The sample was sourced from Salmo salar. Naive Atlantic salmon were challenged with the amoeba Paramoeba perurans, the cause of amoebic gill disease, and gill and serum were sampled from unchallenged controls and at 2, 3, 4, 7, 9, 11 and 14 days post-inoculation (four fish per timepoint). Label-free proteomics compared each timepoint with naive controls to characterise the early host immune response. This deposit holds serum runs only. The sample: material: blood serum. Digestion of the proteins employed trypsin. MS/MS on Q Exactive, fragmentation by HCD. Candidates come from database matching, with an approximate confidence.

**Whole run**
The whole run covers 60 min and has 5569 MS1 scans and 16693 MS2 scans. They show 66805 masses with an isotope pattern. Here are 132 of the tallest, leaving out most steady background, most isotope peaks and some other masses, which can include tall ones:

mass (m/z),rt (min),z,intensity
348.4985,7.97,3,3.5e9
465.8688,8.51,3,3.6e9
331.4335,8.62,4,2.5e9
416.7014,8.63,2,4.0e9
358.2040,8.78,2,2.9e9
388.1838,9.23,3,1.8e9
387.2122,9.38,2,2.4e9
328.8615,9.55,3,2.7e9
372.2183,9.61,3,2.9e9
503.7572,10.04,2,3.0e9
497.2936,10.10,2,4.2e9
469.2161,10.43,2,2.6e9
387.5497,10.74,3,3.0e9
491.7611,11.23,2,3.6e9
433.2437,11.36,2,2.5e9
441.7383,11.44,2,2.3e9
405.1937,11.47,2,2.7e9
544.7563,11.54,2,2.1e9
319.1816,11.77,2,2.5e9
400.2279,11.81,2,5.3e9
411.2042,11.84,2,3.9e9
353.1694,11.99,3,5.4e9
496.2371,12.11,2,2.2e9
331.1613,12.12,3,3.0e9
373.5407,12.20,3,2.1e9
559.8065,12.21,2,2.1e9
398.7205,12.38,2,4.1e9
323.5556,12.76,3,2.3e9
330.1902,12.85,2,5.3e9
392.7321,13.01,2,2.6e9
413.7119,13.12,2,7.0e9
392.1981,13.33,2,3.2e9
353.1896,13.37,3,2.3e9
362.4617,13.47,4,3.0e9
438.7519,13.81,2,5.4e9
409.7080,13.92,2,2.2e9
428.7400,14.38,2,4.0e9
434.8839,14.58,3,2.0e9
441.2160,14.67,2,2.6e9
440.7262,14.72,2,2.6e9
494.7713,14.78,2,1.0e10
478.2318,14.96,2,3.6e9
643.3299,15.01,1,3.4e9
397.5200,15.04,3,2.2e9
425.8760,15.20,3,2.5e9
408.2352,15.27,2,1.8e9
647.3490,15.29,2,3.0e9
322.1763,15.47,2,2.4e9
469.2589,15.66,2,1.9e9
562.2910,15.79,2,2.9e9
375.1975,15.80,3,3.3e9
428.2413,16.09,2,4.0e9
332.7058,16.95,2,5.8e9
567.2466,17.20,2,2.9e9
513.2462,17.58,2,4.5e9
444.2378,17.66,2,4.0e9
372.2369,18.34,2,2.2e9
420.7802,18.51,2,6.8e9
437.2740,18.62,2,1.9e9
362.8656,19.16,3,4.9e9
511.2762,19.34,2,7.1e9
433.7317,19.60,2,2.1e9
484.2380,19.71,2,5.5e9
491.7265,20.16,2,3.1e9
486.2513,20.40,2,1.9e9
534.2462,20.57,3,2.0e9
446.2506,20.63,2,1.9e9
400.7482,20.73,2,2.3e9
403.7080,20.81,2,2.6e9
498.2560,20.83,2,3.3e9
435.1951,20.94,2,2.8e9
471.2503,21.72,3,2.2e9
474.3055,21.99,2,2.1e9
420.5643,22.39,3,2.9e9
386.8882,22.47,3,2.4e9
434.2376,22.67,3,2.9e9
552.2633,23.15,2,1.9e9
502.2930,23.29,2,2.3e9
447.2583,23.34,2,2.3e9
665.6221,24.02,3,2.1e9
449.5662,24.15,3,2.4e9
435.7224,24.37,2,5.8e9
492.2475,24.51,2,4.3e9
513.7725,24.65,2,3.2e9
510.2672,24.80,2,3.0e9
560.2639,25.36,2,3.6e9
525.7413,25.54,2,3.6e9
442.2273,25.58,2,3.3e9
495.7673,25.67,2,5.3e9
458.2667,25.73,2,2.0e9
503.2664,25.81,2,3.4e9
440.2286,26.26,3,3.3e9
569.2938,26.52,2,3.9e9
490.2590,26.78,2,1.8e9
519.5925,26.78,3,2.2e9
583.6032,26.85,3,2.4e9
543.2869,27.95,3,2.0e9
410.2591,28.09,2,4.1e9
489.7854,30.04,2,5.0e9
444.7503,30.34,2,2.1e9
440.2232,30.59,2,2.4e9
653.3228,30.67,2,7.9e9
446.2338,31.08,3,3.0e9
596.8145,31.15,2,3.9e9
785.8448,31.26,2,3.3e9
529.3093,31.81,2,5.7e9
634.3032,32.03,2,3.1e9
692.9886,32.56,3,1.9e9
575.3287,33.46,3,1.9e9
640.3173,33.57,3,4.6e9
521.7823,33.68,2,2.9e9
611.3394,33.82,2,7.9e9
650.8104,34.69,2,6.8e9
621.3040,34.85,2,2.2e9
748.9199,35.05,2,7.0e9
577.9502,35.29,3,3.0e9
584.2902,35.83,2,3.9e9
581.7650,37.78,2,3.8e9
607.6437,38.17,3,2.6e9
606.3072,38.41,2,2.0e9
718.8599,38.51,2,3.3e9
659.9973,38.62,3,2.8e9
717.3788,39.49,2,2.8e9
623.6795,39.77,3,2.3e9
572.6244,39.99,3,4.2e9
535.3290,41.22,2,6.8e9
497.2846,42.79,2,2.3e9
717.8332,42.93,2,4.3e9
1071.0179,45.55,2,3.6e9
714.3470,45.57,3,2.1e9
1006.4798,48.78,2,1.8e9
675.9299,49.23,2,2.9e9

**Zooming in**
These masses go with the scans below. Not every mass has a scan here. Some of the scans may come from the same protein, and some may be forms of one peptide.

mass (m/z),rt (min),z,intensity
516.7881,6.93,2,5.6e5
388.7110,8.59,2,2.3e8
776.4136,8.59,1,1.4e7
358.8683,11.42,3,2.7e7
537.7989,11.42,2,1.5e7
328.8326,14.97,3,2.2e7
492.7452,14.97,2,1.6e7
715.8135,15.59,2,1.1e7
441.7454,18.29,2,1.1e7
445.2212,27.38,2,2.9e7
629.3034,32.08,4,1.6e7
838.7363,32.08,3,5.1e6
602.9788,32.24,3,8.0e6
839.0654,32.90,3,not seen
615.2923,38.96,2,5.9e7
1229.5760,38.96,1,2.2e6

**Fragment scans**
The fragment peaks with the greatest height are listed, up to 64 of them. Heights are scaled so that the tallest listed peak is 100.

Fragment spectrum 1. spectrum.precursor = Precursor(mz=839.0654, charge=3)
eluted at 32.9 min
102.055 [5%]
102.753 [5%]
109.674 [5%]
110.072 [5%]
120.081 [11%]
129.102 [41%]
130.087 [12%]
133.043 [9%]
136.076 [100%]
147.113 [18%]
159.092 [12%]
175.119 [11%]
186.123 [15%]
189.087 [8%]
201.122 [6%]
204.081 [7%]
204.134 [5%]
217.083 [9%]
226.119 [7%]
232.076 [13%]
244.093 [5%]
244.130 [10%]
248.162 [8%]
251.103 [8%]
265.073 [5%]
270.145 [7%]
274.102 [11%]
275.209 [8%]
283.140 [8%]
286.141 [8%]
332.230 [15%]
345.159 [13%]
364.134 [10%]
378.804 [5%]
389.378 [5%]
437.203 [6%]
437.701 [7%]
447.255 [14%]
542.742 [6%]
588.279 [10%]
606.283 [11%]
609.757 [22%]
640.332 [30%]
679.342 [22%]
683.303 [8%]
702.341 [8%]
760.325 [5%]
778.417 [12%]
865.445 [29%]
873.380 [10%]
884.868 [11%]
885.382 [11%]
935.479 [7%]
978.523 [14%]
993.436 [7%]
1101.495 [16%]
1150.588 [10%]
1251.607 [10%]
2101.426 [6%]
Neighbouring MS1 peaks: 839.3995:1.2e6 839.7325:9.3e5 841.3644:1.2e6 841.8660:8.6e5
Rank 1: KDC[+57.0215]LANNGLDYTGDLSVTMN[+0.9840]GKK - 0.99
From: Prothrombin (LOC106561958, A0A1S3KUC3)
Peak labels: 129.102 [y1-H2O]; 130.087 [y1-NH3]; 133.043 [C(cam) immonium]; 136.076 [Y immonium]; 147.113 [y1]; 186.123 [internal GK]; 201.122 [internal LS]; 226.119 [b2-H2O]; 244.130 [b2]; 274.102 [internal TGD]; 275.209 [y2]; 286.141 [internal GLD]; 332.230 [y3]; 345.159 [internal C[+57.0215]LA]; 437.203 [b8 2+]; 437.701 [b8 2+ isotope]; 447.255 [y4]; 542.742 [b10-NH3 2+]; 588.279 [b5]; 679.342 [y6]; 683.303 [b12 2+]; 760.325 [b14-H2O 2+]; 778.417 [y7]; 865.445 [y8]; 873.380 [b8]; 978.523 [y9]; 1101.495 [b10]; 1150.588 [y11]; 1251.607 [y12]

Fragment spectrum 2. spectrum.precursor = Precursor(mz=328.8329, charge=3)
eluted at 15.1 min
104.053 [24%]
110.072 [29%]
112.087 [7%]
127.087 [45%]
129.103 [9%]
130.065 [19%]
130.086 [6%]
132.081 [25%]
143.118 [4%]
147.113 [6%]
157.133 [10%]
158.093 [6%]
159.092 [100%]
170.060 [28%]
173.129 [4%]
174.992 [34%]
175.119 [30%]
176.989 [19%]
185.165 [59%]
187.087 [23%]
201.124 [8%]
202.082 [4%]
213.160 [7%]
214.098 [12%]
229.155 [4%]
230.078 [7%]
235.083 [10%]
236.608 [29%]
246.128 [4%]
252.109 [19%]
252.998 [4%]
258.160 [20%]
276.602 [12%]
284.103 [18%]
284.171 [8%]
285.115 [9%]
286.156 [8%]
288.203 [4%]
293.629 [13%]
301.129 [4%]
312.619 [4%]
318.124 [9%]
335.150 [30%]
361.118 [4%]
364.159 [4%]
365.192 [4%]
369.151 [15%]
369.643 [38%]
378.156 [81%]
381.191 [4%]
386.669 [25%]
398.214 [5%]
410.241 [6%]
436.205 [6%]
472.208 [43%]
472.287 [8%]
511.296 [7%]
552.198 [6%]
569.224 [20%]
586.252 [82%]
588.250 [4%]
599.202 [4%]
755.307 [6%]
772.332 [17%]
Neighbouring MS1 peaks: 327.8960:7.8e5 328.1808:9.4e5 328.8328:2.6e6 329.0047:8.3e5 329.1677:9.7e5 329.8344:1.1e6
Rank 1: LVWNHC[+57.0215]R - 0.99
From: a variant or close relative of Prothrombin (LOC106561958, A0A1S3KUC3)
Peak labels: 110.072 [H immonium]; 112.087 [R-NH3 immonium]; 158.093 [y1-NH3]; 159.092 [W immonium]; 175.119 [y1]; 185.165 [a2]; 213.160 [b2]; 236.608 [y3 2+]; 252.109 [internal NH]; 258.160 [internal VW-CO]; 285.115 [y4-NH3 2+]; 286.156 [internal VW]; 293.629 [y4 2+]; 301.129 [internal WN]; 318.124 [y2-NH3]; 335.150 [y2]; 378.156 [y5-NH3 2+]; 386.669 [y5 2+]; 436.205 [y6 2+]; 472.208 [y3]; 569.224 [y4-NH3]; 586.252 [y4]; 755.307 [y5-NH3]; 772.332 [y5]

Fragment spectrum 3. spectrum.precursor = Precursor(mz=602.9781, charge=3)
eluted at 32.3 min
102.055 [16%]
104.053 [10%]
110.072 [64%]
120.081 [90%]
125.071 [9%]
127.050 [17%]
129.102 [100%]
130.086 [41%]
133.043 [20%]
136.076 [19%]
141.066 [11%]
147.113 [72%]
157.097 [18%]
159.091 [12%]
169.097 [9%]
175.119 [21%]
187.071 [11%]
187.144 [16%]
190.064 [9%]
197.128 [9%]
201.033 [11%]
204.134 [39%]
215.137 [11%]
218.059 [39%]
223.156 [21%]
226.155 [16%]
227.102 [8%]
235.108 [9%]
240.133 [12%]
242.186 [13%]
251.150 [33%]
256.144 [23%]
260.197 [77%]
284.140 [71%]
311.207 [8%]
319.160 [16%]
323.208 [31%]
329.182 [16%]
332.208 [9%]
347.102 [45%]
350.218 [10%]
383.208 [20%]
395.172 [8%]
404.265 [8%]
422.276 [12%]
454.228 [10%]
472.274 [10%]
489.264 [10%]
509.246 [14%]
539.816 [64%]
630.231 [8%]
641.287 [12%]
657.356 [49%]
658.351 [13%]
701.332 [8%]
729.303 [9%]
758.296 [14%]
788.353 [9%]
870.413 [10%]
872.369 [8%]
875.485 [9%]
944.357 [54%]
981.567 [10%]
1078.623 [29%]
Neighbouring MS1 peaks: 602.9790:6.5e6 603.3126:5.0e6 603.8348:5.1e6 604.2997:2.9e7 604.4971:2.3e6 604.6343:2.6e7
Rank 1: C[+57.0215]GEPWVPPKVPAAVDGK - 0.99
From: a variant or close relative of Prothrombin (LOC106561958, A0A1S3KUC3)
Peak labels: 102.055 [E immonium]; 129.102 [y1-H2O]; 130.086 [y1-NH3]; 133.043 [a1]; 147.113 [y1]; 159.091 [W immonium]; 190.064 [a2]; 204.134 [y2]; 218.059 [b2]; 240.133 [internal PAA]; 319.160 [y3]; 323.208 [internal PPK]; 329.182 [y7 2+]; 347.102 [b3]; 383.208 [internal PWV]; 422.276 [internal VPPK]; 454.228 [internal PAAVD]; 489.264 [y5]; 539.816 [y11 2+]; 630.231 [b5]; 657.356 [y7]; 729.303 [b6]; 981.567 [y10]; 1078.623 [y11]

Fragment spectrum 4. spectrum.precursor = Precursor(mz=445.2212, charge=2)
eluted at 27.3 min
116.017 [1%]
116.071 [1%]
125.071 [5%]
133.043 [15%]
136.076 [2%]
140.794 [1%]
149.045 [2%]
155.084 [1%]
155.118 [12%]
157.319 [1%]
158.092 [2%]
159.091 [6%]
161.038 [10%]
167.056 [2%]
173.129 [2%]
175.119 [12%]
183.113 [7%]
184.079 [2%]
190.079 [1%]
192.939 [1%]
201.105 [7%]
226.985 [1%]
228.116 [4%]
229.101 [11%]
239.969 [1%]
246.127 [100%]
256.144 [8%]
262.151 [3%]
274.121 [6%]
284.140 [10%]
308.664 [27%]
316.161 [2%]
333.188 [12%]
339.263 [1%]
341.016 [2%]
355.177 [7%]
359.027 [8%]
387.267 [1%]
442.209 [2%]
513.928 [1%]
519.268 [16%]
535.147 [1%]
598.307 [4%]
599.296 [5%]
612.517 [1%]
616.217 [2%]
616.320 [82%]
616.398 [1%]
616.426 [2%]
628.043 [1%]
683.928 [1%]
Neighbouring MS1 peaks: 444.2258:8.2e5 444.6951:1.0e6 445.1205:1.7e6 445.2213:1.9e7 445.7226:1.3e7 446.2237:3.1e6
Rank 1: C[+57.0215]LPWASR - 0.99
From: a variant or close relative of Prothrombin (LOC106561958, A0A1S3KUC3)
Peak labels: 133.043 [a1]; 158.092 [y1-NH3]; 159.091 [W immonium]; 175.119 [y1]; 246.127 [a2]; 256.144 [internal PW-CO]; 262.151 [y2]; 274.121 [b2]; 284.140 [internal PW]; 308.664 [y5 2+]; 316.161 [y3-NH3]; 333.188 [y3]; 355.177 [internal PWA]; 442.209 [internal PWAS]; 519.268 [y4]; 598.307 [y5-H2O]; 599.296 [y5-NH3]; 616.320 [y5]

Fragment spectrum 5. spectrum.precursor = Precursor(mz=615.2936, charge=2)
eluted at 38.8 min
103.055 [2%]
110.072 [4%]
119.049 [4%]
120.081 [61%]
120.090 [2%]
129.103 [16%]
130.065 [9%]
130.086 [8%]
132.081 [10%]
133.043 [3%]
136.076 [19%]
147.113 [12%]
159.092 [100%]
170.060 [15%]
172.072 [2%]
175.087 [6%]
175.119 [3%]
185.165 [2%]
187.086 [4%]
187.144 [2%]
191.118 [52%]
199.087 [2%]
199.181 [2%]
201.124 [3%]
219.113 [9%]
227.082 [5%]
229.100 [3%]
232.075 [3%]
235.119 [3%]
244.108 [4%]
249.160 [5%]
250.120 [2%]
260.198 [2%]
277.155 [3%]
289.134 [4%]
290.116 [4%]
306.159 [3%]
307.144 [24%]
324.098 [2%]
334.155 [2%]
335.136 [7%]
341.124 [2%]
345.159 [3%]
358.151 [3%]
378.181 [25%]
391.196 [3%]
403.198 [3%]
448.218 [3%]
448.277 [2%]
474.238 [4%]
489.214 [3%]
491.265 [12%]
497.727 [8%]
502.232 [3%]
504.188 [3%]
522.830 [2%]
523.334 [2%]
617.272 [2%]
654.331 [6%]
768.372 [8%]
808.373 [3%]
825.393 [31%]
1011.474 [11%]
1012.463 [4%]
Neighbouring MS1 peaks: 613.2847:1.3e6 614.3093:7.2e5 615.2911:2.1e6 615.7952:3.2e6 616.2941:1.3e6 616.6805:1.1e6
Rank 1: AFWGNYLAC[+57.0215]K - 0.99
From: a variant or close relative of Prothrombin (LOC106561958, A0A1S3KUC3)
Peak labels: 120.081 [F immonium]; 129.103 [y1-H2O]; 130.086 [y1-NH3]; 133.043 [C(cam) immonium]; 136.076 [Y immonium]; 147.113 [y1]; 159.092 [W immonium]; 172.072 [internal GN]; 191.118 [a2]; 219.113 [b2]; 232.075 [internal AC[+57.0215]]; 244.108 [internal WG]; 249.160 [internal YL-CO]; 277.155 [internal YL]; 289.134 [y2-H2O]; 290.116 [y2-NH3]; 306.159 [internal FW-CO]; 307.144 [y2]; 334.155 [internal FW]; 335.136 [internal GNY]; 345.159 [internal LAC[+57.0215]]; 358.151 [internal WGN]; 378.181 [y3]; 391.196 [internal NYL]; 448.218 [internal GNYL]; 474.238 [y4-NH3]; 491.265 [y4]; 497.727 [y8-NH3 2+]; 654.331 [y5]; 768.372 [y6]; 808.373 [y7-NH3]; 825.393 [y7]; 1011.474 [y8]

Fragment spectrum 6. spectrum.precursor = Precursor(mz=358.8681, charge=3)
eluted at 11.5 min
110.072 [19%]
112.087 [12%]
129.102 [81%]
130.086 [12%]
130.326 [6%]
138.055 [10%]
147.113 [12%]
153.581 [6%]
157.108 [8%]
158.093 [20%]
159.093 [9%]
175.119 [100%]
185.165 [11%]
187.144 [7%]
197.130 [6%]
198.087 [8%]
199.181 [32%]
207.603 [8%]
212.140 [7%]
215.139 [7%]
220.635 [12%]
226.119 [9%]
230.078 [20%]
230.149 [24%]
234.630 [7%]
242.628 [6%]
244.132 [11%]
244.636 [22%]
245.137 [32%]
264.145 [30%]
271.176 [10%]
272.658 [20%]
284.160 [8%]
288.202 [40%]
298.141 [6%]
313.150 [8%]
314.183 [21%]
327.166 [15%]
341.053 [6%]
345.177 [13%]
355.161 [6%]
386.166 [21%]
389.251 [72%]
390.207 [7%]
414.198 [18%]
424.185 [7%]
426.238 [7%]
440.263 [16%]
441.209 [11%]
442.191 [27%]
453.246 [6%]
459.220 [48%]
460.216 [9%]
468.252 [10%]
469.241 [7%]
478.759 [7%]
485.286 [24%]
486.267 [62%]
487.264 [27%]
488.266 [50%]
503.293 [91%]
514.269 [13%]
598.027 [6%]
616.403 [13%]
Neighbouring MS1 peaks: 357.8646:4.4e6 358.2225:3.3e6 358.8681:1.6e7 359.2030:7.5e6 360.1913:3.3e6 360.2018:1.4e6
Rank 1: TKDNINTLR - 0.99
From: a variant or close relative of Prothrombin (LOC106561958, A0A1S3KUC3)
Peak labels: 112.087 [R-NH3 immonium]; 157.108 [y1-H2O]; 158.093 [y1-NH3]; 175.119 [y1]; 187.144 [internal TL-CO]; 197.130 [internal TL-H2O]; 212.140 [b2-H2O]; 215.139 [internal TL]; 230.078 [internal DN]; 230.149 [b2]; 271.176 [y2-NH3]; 288.202 [y2]; 327.166 [b3-H2O]; 345.177 [b3]; 389.251 [y3]; 441.209 [b4-H2O]; 442.191 [b4-NH3]; 459.220 [b4]; 478.759 [y8-NH3 2+]; 485.286 [y4-H2O]; 486.267 [y4-NH3]; 503.293 [y4]

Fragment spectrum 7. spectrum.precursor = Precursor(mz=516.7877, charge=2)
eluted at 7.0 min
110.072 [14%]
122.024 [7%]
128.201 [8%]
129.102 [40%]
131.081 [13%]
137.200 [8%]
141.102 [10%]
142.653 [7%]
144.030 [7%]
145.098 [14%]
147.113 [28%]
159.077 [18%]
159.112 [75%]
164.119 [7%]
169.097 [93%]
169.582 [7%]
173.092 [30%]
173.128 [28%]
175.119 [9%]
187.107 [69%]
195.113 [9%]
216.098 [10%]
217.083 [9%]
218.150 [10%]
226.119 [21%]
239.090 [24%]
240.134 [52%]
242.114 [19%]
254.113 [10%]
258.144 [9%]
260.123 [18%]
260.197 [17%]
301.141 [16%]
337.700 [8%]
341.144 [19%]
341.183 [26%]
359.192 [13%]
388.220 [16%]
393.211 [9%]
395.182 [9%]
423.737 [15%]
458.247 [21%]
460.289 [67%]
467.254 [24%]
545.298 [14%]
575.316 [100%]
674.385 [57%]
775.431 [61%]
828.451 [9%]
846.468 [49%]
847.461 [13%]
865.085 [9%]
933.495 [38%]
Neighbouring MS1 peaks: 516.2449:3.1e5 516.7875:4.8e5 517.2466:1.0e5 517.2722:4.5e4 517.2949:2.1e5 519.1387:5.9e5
Rank 1: VSATVDGK[+57.0215]AK - 0.75
From: Prothrombin (LOC106561958, A0A1S3KUC3), if the peptide is right
Peak labels: 129.102 [y1-H2O]; 131.081 [internal SA-CO]; 145.098 [internal AT-CO]; 147.113 [y1]; 159.077 [internal SA]; 159.112 [a2]; 169.097 [b2-H2O]; 173.092 [internal AT]; 187.107 [b2]; 218.150 [y2]; 240.134 [b3-H2O]; 242.114 [internal SAT-H2O]; 258.144 [b3]; 260.123 [internal SAT]; 337.700 [y6 2+]; 341.183 [b4-H2O]; 359.192 [b4]; 388.220 [y7 2+]; 423.737 [y8 2+]; 458.247 [y9-H2O 2+]; 460.289 [y4]; 467.254 [y9 2+]; 575.316 [y5]; 674.385 [y6]; 775.431 [y7]; 828.451 [y8-H2O]; 846.468 [y8]; 933.495 [y9]

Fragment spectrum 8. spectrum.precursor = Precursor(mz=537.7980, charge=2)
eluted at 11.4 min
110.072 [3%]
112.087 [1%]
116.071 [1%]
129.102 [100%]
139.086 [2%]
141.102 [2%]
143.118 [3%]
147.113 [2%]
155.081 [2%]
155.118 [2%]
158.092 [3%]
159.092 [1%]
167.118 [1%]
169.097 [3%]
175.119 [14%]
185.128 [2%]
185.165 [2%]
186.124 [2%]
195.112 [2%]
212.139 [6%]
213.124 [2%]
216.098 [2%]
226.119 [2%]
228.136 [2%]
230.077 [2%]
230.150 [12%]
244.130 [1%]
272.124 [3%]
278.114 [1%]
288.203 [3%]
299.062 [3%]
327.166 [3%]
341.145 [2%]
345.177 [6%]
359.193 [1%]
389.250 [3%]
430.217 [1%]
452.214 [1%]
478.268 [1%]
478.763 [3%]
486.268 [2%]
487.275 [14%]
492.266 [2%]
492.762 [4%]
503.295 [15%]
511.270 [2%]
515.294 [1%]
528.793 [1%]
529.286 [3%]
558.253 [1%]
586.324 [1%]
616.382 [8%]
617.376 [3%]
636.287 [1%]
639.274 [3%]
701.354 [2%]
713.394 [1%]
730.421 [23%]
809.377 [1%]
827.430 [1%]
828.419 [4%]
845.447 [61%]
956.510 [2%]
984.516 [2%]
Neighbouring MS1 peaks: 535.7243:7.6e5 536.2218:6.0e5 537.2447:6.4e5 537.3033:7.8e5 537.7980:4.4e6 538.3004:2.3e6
The same neutral mass as scan 6, in a different charge state and at about the same time. Shared peaks include scan 6's b2, b3, y1, y2, y3 and y4.
Rank 1: TKDNINTLR - 0.99
From: a variant or close relative of Prothrombin (LOC106561958, A0A1S3KUC3)
Peak labels: 112.087 [R-NH3 immonium]; 158.092 [y1-NH3]; 175.119 [y1]; 212.139 [b2-H2O]; 213.124 [b2-NH3]; 216.098 [internal NT]; 228.136 [internal NI]; 230.077 [internal DN]; 230.150 [b2]; 244.130 [internal KD]; 288.203 [y2]; 327.166 [b3-H2O]; 345.177 [b3]; 389.250 [y3]; 478.268 [y8-H2O 2+]; 478.763 [y8-NH3 2+]; 486.268 [y4-NH3]; 487.275 [y8 2+]; 503.295 [y4]; 528.793 [prec-H2O 2+]; 529.286 [prec-NH3 2+]; 616.382 [y5]; 713.394 [y6-NH3]; 730.421 [y6]; 827.430 [y7-H2O]; 828.419 [y7-NH3]; 845.447 [y7]; 956.510 [y8-NH3]

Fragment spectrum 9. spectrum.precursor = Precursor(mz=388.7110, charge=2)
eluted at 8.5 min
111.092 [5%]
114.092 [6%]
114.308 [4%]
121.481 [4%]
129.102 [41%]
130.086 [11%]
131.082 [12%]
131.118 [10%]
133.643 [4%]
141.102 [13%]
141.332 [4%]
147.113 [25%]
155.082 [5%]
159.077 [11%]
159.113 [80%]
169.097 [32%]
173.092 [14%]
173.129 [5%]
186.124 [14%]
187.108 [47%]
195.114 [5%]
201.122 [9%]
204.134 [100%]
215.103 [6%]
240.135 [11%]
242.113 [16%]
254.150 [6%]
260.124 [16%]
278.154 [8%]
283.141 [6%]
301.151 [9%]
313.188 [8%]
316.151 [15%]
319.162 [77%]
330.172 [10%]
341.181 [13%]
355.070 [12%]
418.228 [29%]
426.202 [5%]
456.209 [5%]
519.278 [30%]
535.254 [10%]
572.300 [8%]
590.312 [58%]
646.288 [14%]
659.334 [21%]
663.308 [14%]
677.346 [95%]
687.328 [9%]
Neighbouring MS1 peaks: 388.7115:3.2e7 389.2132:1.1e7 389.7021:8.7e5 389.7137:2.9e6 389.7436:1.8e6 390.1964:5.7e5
Rank 1: VSATVDGK - 0.99
From: Prothrombin (LOC106561958, A0A1S3KUC3)
Peak labels: 129.102 [y1-H2O]; 130.086 [y1-NH3]; 131.082 [internal SA-CO]; 147.113 [y1]; 155.082 [internal AT-H2O]; 159.077 [internal SA]; 159.113 [a2]; 169.097 [b2-H2O]; 173.092 [internal AT]; 173.129 [internal TV-CO]; 186.124 [y2-H2O]; 187.108 [b2]; 201.122 [internal TV]; 204.134 [y2]; 215.103 [internal VD]; 240.135 [b3-H2O]; 242.113 [internal SAT-H2O]; 260.124 [internal SAT]; 301.151 [y3-H2O]; 316.151 [internal TVD]; 319.162 [y3]; 330.172 [y7-H2O 2+]; 341.181 [b4-H2O]; 418.228 [y4]; 519.278 [y5]; 572.300 [y6-H2O]; 590.312 [y6]; 659.334 [y7-H2O]; 677.346 [y7]

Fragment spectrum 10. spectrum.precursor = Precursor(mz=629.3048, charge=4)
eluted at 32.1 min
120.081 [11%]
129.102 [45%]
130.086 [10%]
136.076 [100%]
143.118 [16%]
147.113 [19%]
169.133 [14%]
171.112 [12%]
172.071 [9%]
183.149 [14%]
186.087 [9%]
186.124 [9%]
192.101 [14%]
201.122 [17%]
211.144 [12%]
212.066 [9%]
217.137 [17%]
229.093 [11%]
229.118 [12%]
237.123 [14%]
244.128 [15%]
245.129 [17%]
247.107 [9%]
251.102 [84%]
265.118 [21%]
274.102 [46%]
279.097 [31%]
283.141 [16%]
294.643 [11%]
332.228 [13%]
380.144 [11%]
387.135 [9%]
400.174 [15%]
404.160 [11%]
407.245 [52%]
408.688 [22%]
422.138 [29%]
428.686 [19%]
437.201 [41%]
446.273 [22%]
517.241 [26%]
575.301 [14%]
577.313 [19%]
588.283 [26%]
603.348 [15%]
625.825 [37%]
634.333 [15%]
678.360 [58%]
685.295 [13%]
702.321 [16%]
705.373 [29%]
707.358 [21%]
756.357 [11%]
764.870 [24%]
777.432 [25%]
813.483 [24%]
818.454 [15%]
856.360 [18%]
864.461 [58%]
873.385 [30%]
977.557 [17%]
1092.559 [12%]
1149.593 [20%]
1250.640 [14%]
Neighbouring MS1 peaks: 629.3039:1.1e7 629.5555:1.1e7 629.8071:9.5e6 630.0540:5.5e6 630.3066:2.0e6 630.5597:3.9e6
Relative to scan 1, the neutral mass is about 0.98 Da lighter. Shared peaks include scan 1's b2, b5, b8, b8 2+, y1 and y3. Shifted by that mass: scan 1's y4 to 446.273, y6 to 678.360, y7 to 777.432, y8 to 864.461, y9 to 977.557.
Rank 1: KDC[+57.0215]LANNGLDYTGDLSVTMNGKK - 0.99
From: Prothrombin (LOC106561958, A0A1S3KUC3)
Peak labels: 129.102 [y1-H2O]; 130.086 [y1-NH3]; 136.076 [Y immonium]; 143.118 [internal GL-CO]; 147.113 [y1]; 171.112 [internal GL]; 172.071 [internal NG]; 186.087 [internal AN]; 186.124 [internal GK]; 201.122 [internal LS]; 229.093 [internal NN]; 229.118 [internal LD]; 237.123 [internal YT-CO]; 244.128 [b2]; 247.107 [internal YT-H2O]; 251.102 [internal DY-CO]; 265.118 [internal YT]; 274.102 [internal TGD]; 279.097 [internal DY]; 294.643 [b5 2+]; 332.228 [y3]; 380.144 [internal DYT]; 387.135 [b3-NH3]; 400.174 [b7-NH3 2+]; 404.160 [b3]; 408.688 [b7 2+]; 428.686 [b8-NH3 2+]; 437.201 [b8 2+]; 446.273 [y4]; 517.241 [b4]; 575.301 [y11 2+]; 577.313 [y5]; 588.283 [b5]; 625.825 [y12 2+]; 678.360 [y6]; 685.295 [b6-NH3]; 702.321 [b6]; 707.358 [y13 2+]; 756.357 [y14-NH3 2+]; 764.870 [y14 2+]; 777.432 [y7]; 856.360 [b8-NH3]; 864.461 [y8]; 873.385 [b8]; 977.557 [y9]; 1092.559 [y10]; 1149.593 [y11]; 1250.640 [y12]

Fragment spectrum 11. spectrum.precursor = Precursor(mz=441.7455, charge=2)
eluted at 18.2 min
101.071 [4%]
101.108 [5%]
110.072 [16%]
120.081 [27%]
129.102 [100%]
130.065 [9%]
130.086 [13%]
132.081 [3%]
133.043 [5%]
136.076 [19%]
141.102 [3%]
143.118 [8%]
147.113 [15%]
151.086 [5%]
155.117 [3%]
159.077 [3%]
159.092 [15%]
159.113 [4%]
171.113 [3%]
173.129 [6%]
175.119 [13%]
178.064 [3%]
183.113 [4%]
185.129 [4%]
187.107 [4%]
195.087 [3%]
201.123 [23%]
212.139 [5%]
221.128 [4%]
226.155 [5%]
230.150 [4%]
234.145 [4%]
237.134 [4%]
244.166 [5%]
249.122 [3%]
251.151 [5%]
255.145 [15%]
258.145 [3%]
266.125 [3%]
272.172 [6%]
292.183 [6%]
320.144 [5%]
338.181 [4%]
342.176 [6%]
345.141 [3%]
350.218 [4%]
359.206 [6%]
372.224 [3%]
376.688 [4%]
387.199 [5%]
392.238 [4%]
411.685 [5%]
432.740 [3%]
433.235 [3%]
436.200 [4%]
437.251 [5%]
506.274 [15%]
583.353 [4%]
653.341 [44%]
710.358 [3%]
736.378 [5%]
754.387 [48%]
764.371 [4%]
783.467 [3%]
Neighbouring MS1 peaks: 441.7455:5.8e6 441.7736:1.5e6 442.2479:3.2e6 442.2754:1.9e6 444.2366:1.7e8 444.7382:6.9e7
Rank 1: KTFFSPR - 0.99
From: a variant or close relative of Prothrombin (LOC106561958, A0A1S3KUC3)
Peak labels: 101.108 [a1]; 120.081 [F immonium]; 175.119 [y1]; 212.139 [b2-H2O]; 230.150 [b2]; 255.145 [y2-NH3]; 272.172 [y2]; 342.176 [y3-NH3]; 359.206 [y3]; 432.740 [prec-H2O 2+]; 433.235 [prec-NH3 2+]; 506.274 [y4]; 653.341 [y5]; 736.378 [y6-H2O]; 754.387 [y6]

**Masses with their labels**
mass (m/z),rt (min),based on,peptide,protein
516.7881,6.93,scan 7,VSATVDGK[+57.0215]AK (uncertain),"Prothrombin (A0A1S3KUC3), if the peptide is right"
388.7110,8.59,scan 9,VSATVDGK,Prothrombin (A0A1S3KUC3)
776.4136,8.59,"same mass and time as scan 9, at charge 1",VSATVDGK,Prothrombin (A0A1S3KUC3)
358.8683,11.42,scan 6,TKDNINTLR,a variant or close relative of Prothrombin (A0A1S3KUC3)
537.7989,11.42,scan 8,TKDNINTLR,a variant or close relative of Prothrombin (A0A1S3KUC3)
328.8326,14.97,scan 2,LVWNHC[+57.0215]R,a variant or close relative of Prothrombin (A0A1S3KUC3)
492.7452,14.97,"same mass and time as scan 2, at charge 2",LVWNHC[+57.0215]R,a variant or close relative of Prothrombin (A0A1S3KUC3)
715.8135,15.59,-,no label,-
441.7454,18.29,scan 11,KTFFSPR,a variant or close relative of Prothrombin (A0A1S3KUC3)
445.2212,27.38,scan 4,C[+57.0215]LPWASR,a variant or close relative of Prothrombin (A0A1S3KUC3)
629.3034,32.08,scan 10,KDC[+57.0215]LANNGLDYTGDLSVTMNGKK,Prothrombin (A0A1S3KUC3)
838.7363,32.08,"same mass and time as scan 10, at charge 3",KDC[+57.0215]LANNGLDYTGDLSVTMNGKK,Prothrombin (A0A1S3KUC3)
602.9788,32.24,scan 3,C[+57.0215]GEPWVPPKVPAAVDGK,a variant or close relative of Prothrombin (A0A1S3KUC3)
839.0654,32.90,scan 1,KDC[+57.0215]LANNGLDYTGDLSVTMN[+0.9840]GKK,Prothrombin (A0A1S3KUC3)
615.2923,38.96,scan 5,AFWGNYLAC[+57.0215]K,a variant or close relative of Prothrombin (A0A1S3KUC3)
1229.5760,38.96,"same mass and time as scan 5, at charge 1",AFWGNYLAC[+57.0215]K,a variant or close relative of Prothrombin (A0A1S3KUC3)

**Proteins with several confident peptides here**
- Scans 1, 2, 3, 4, 5, 6, 8, 9, 10 and 11: 8 peptides of Prothrombin (LOC106561958, A0A1S3KUC3) or of its close relatives. Scan 7 may belong here too.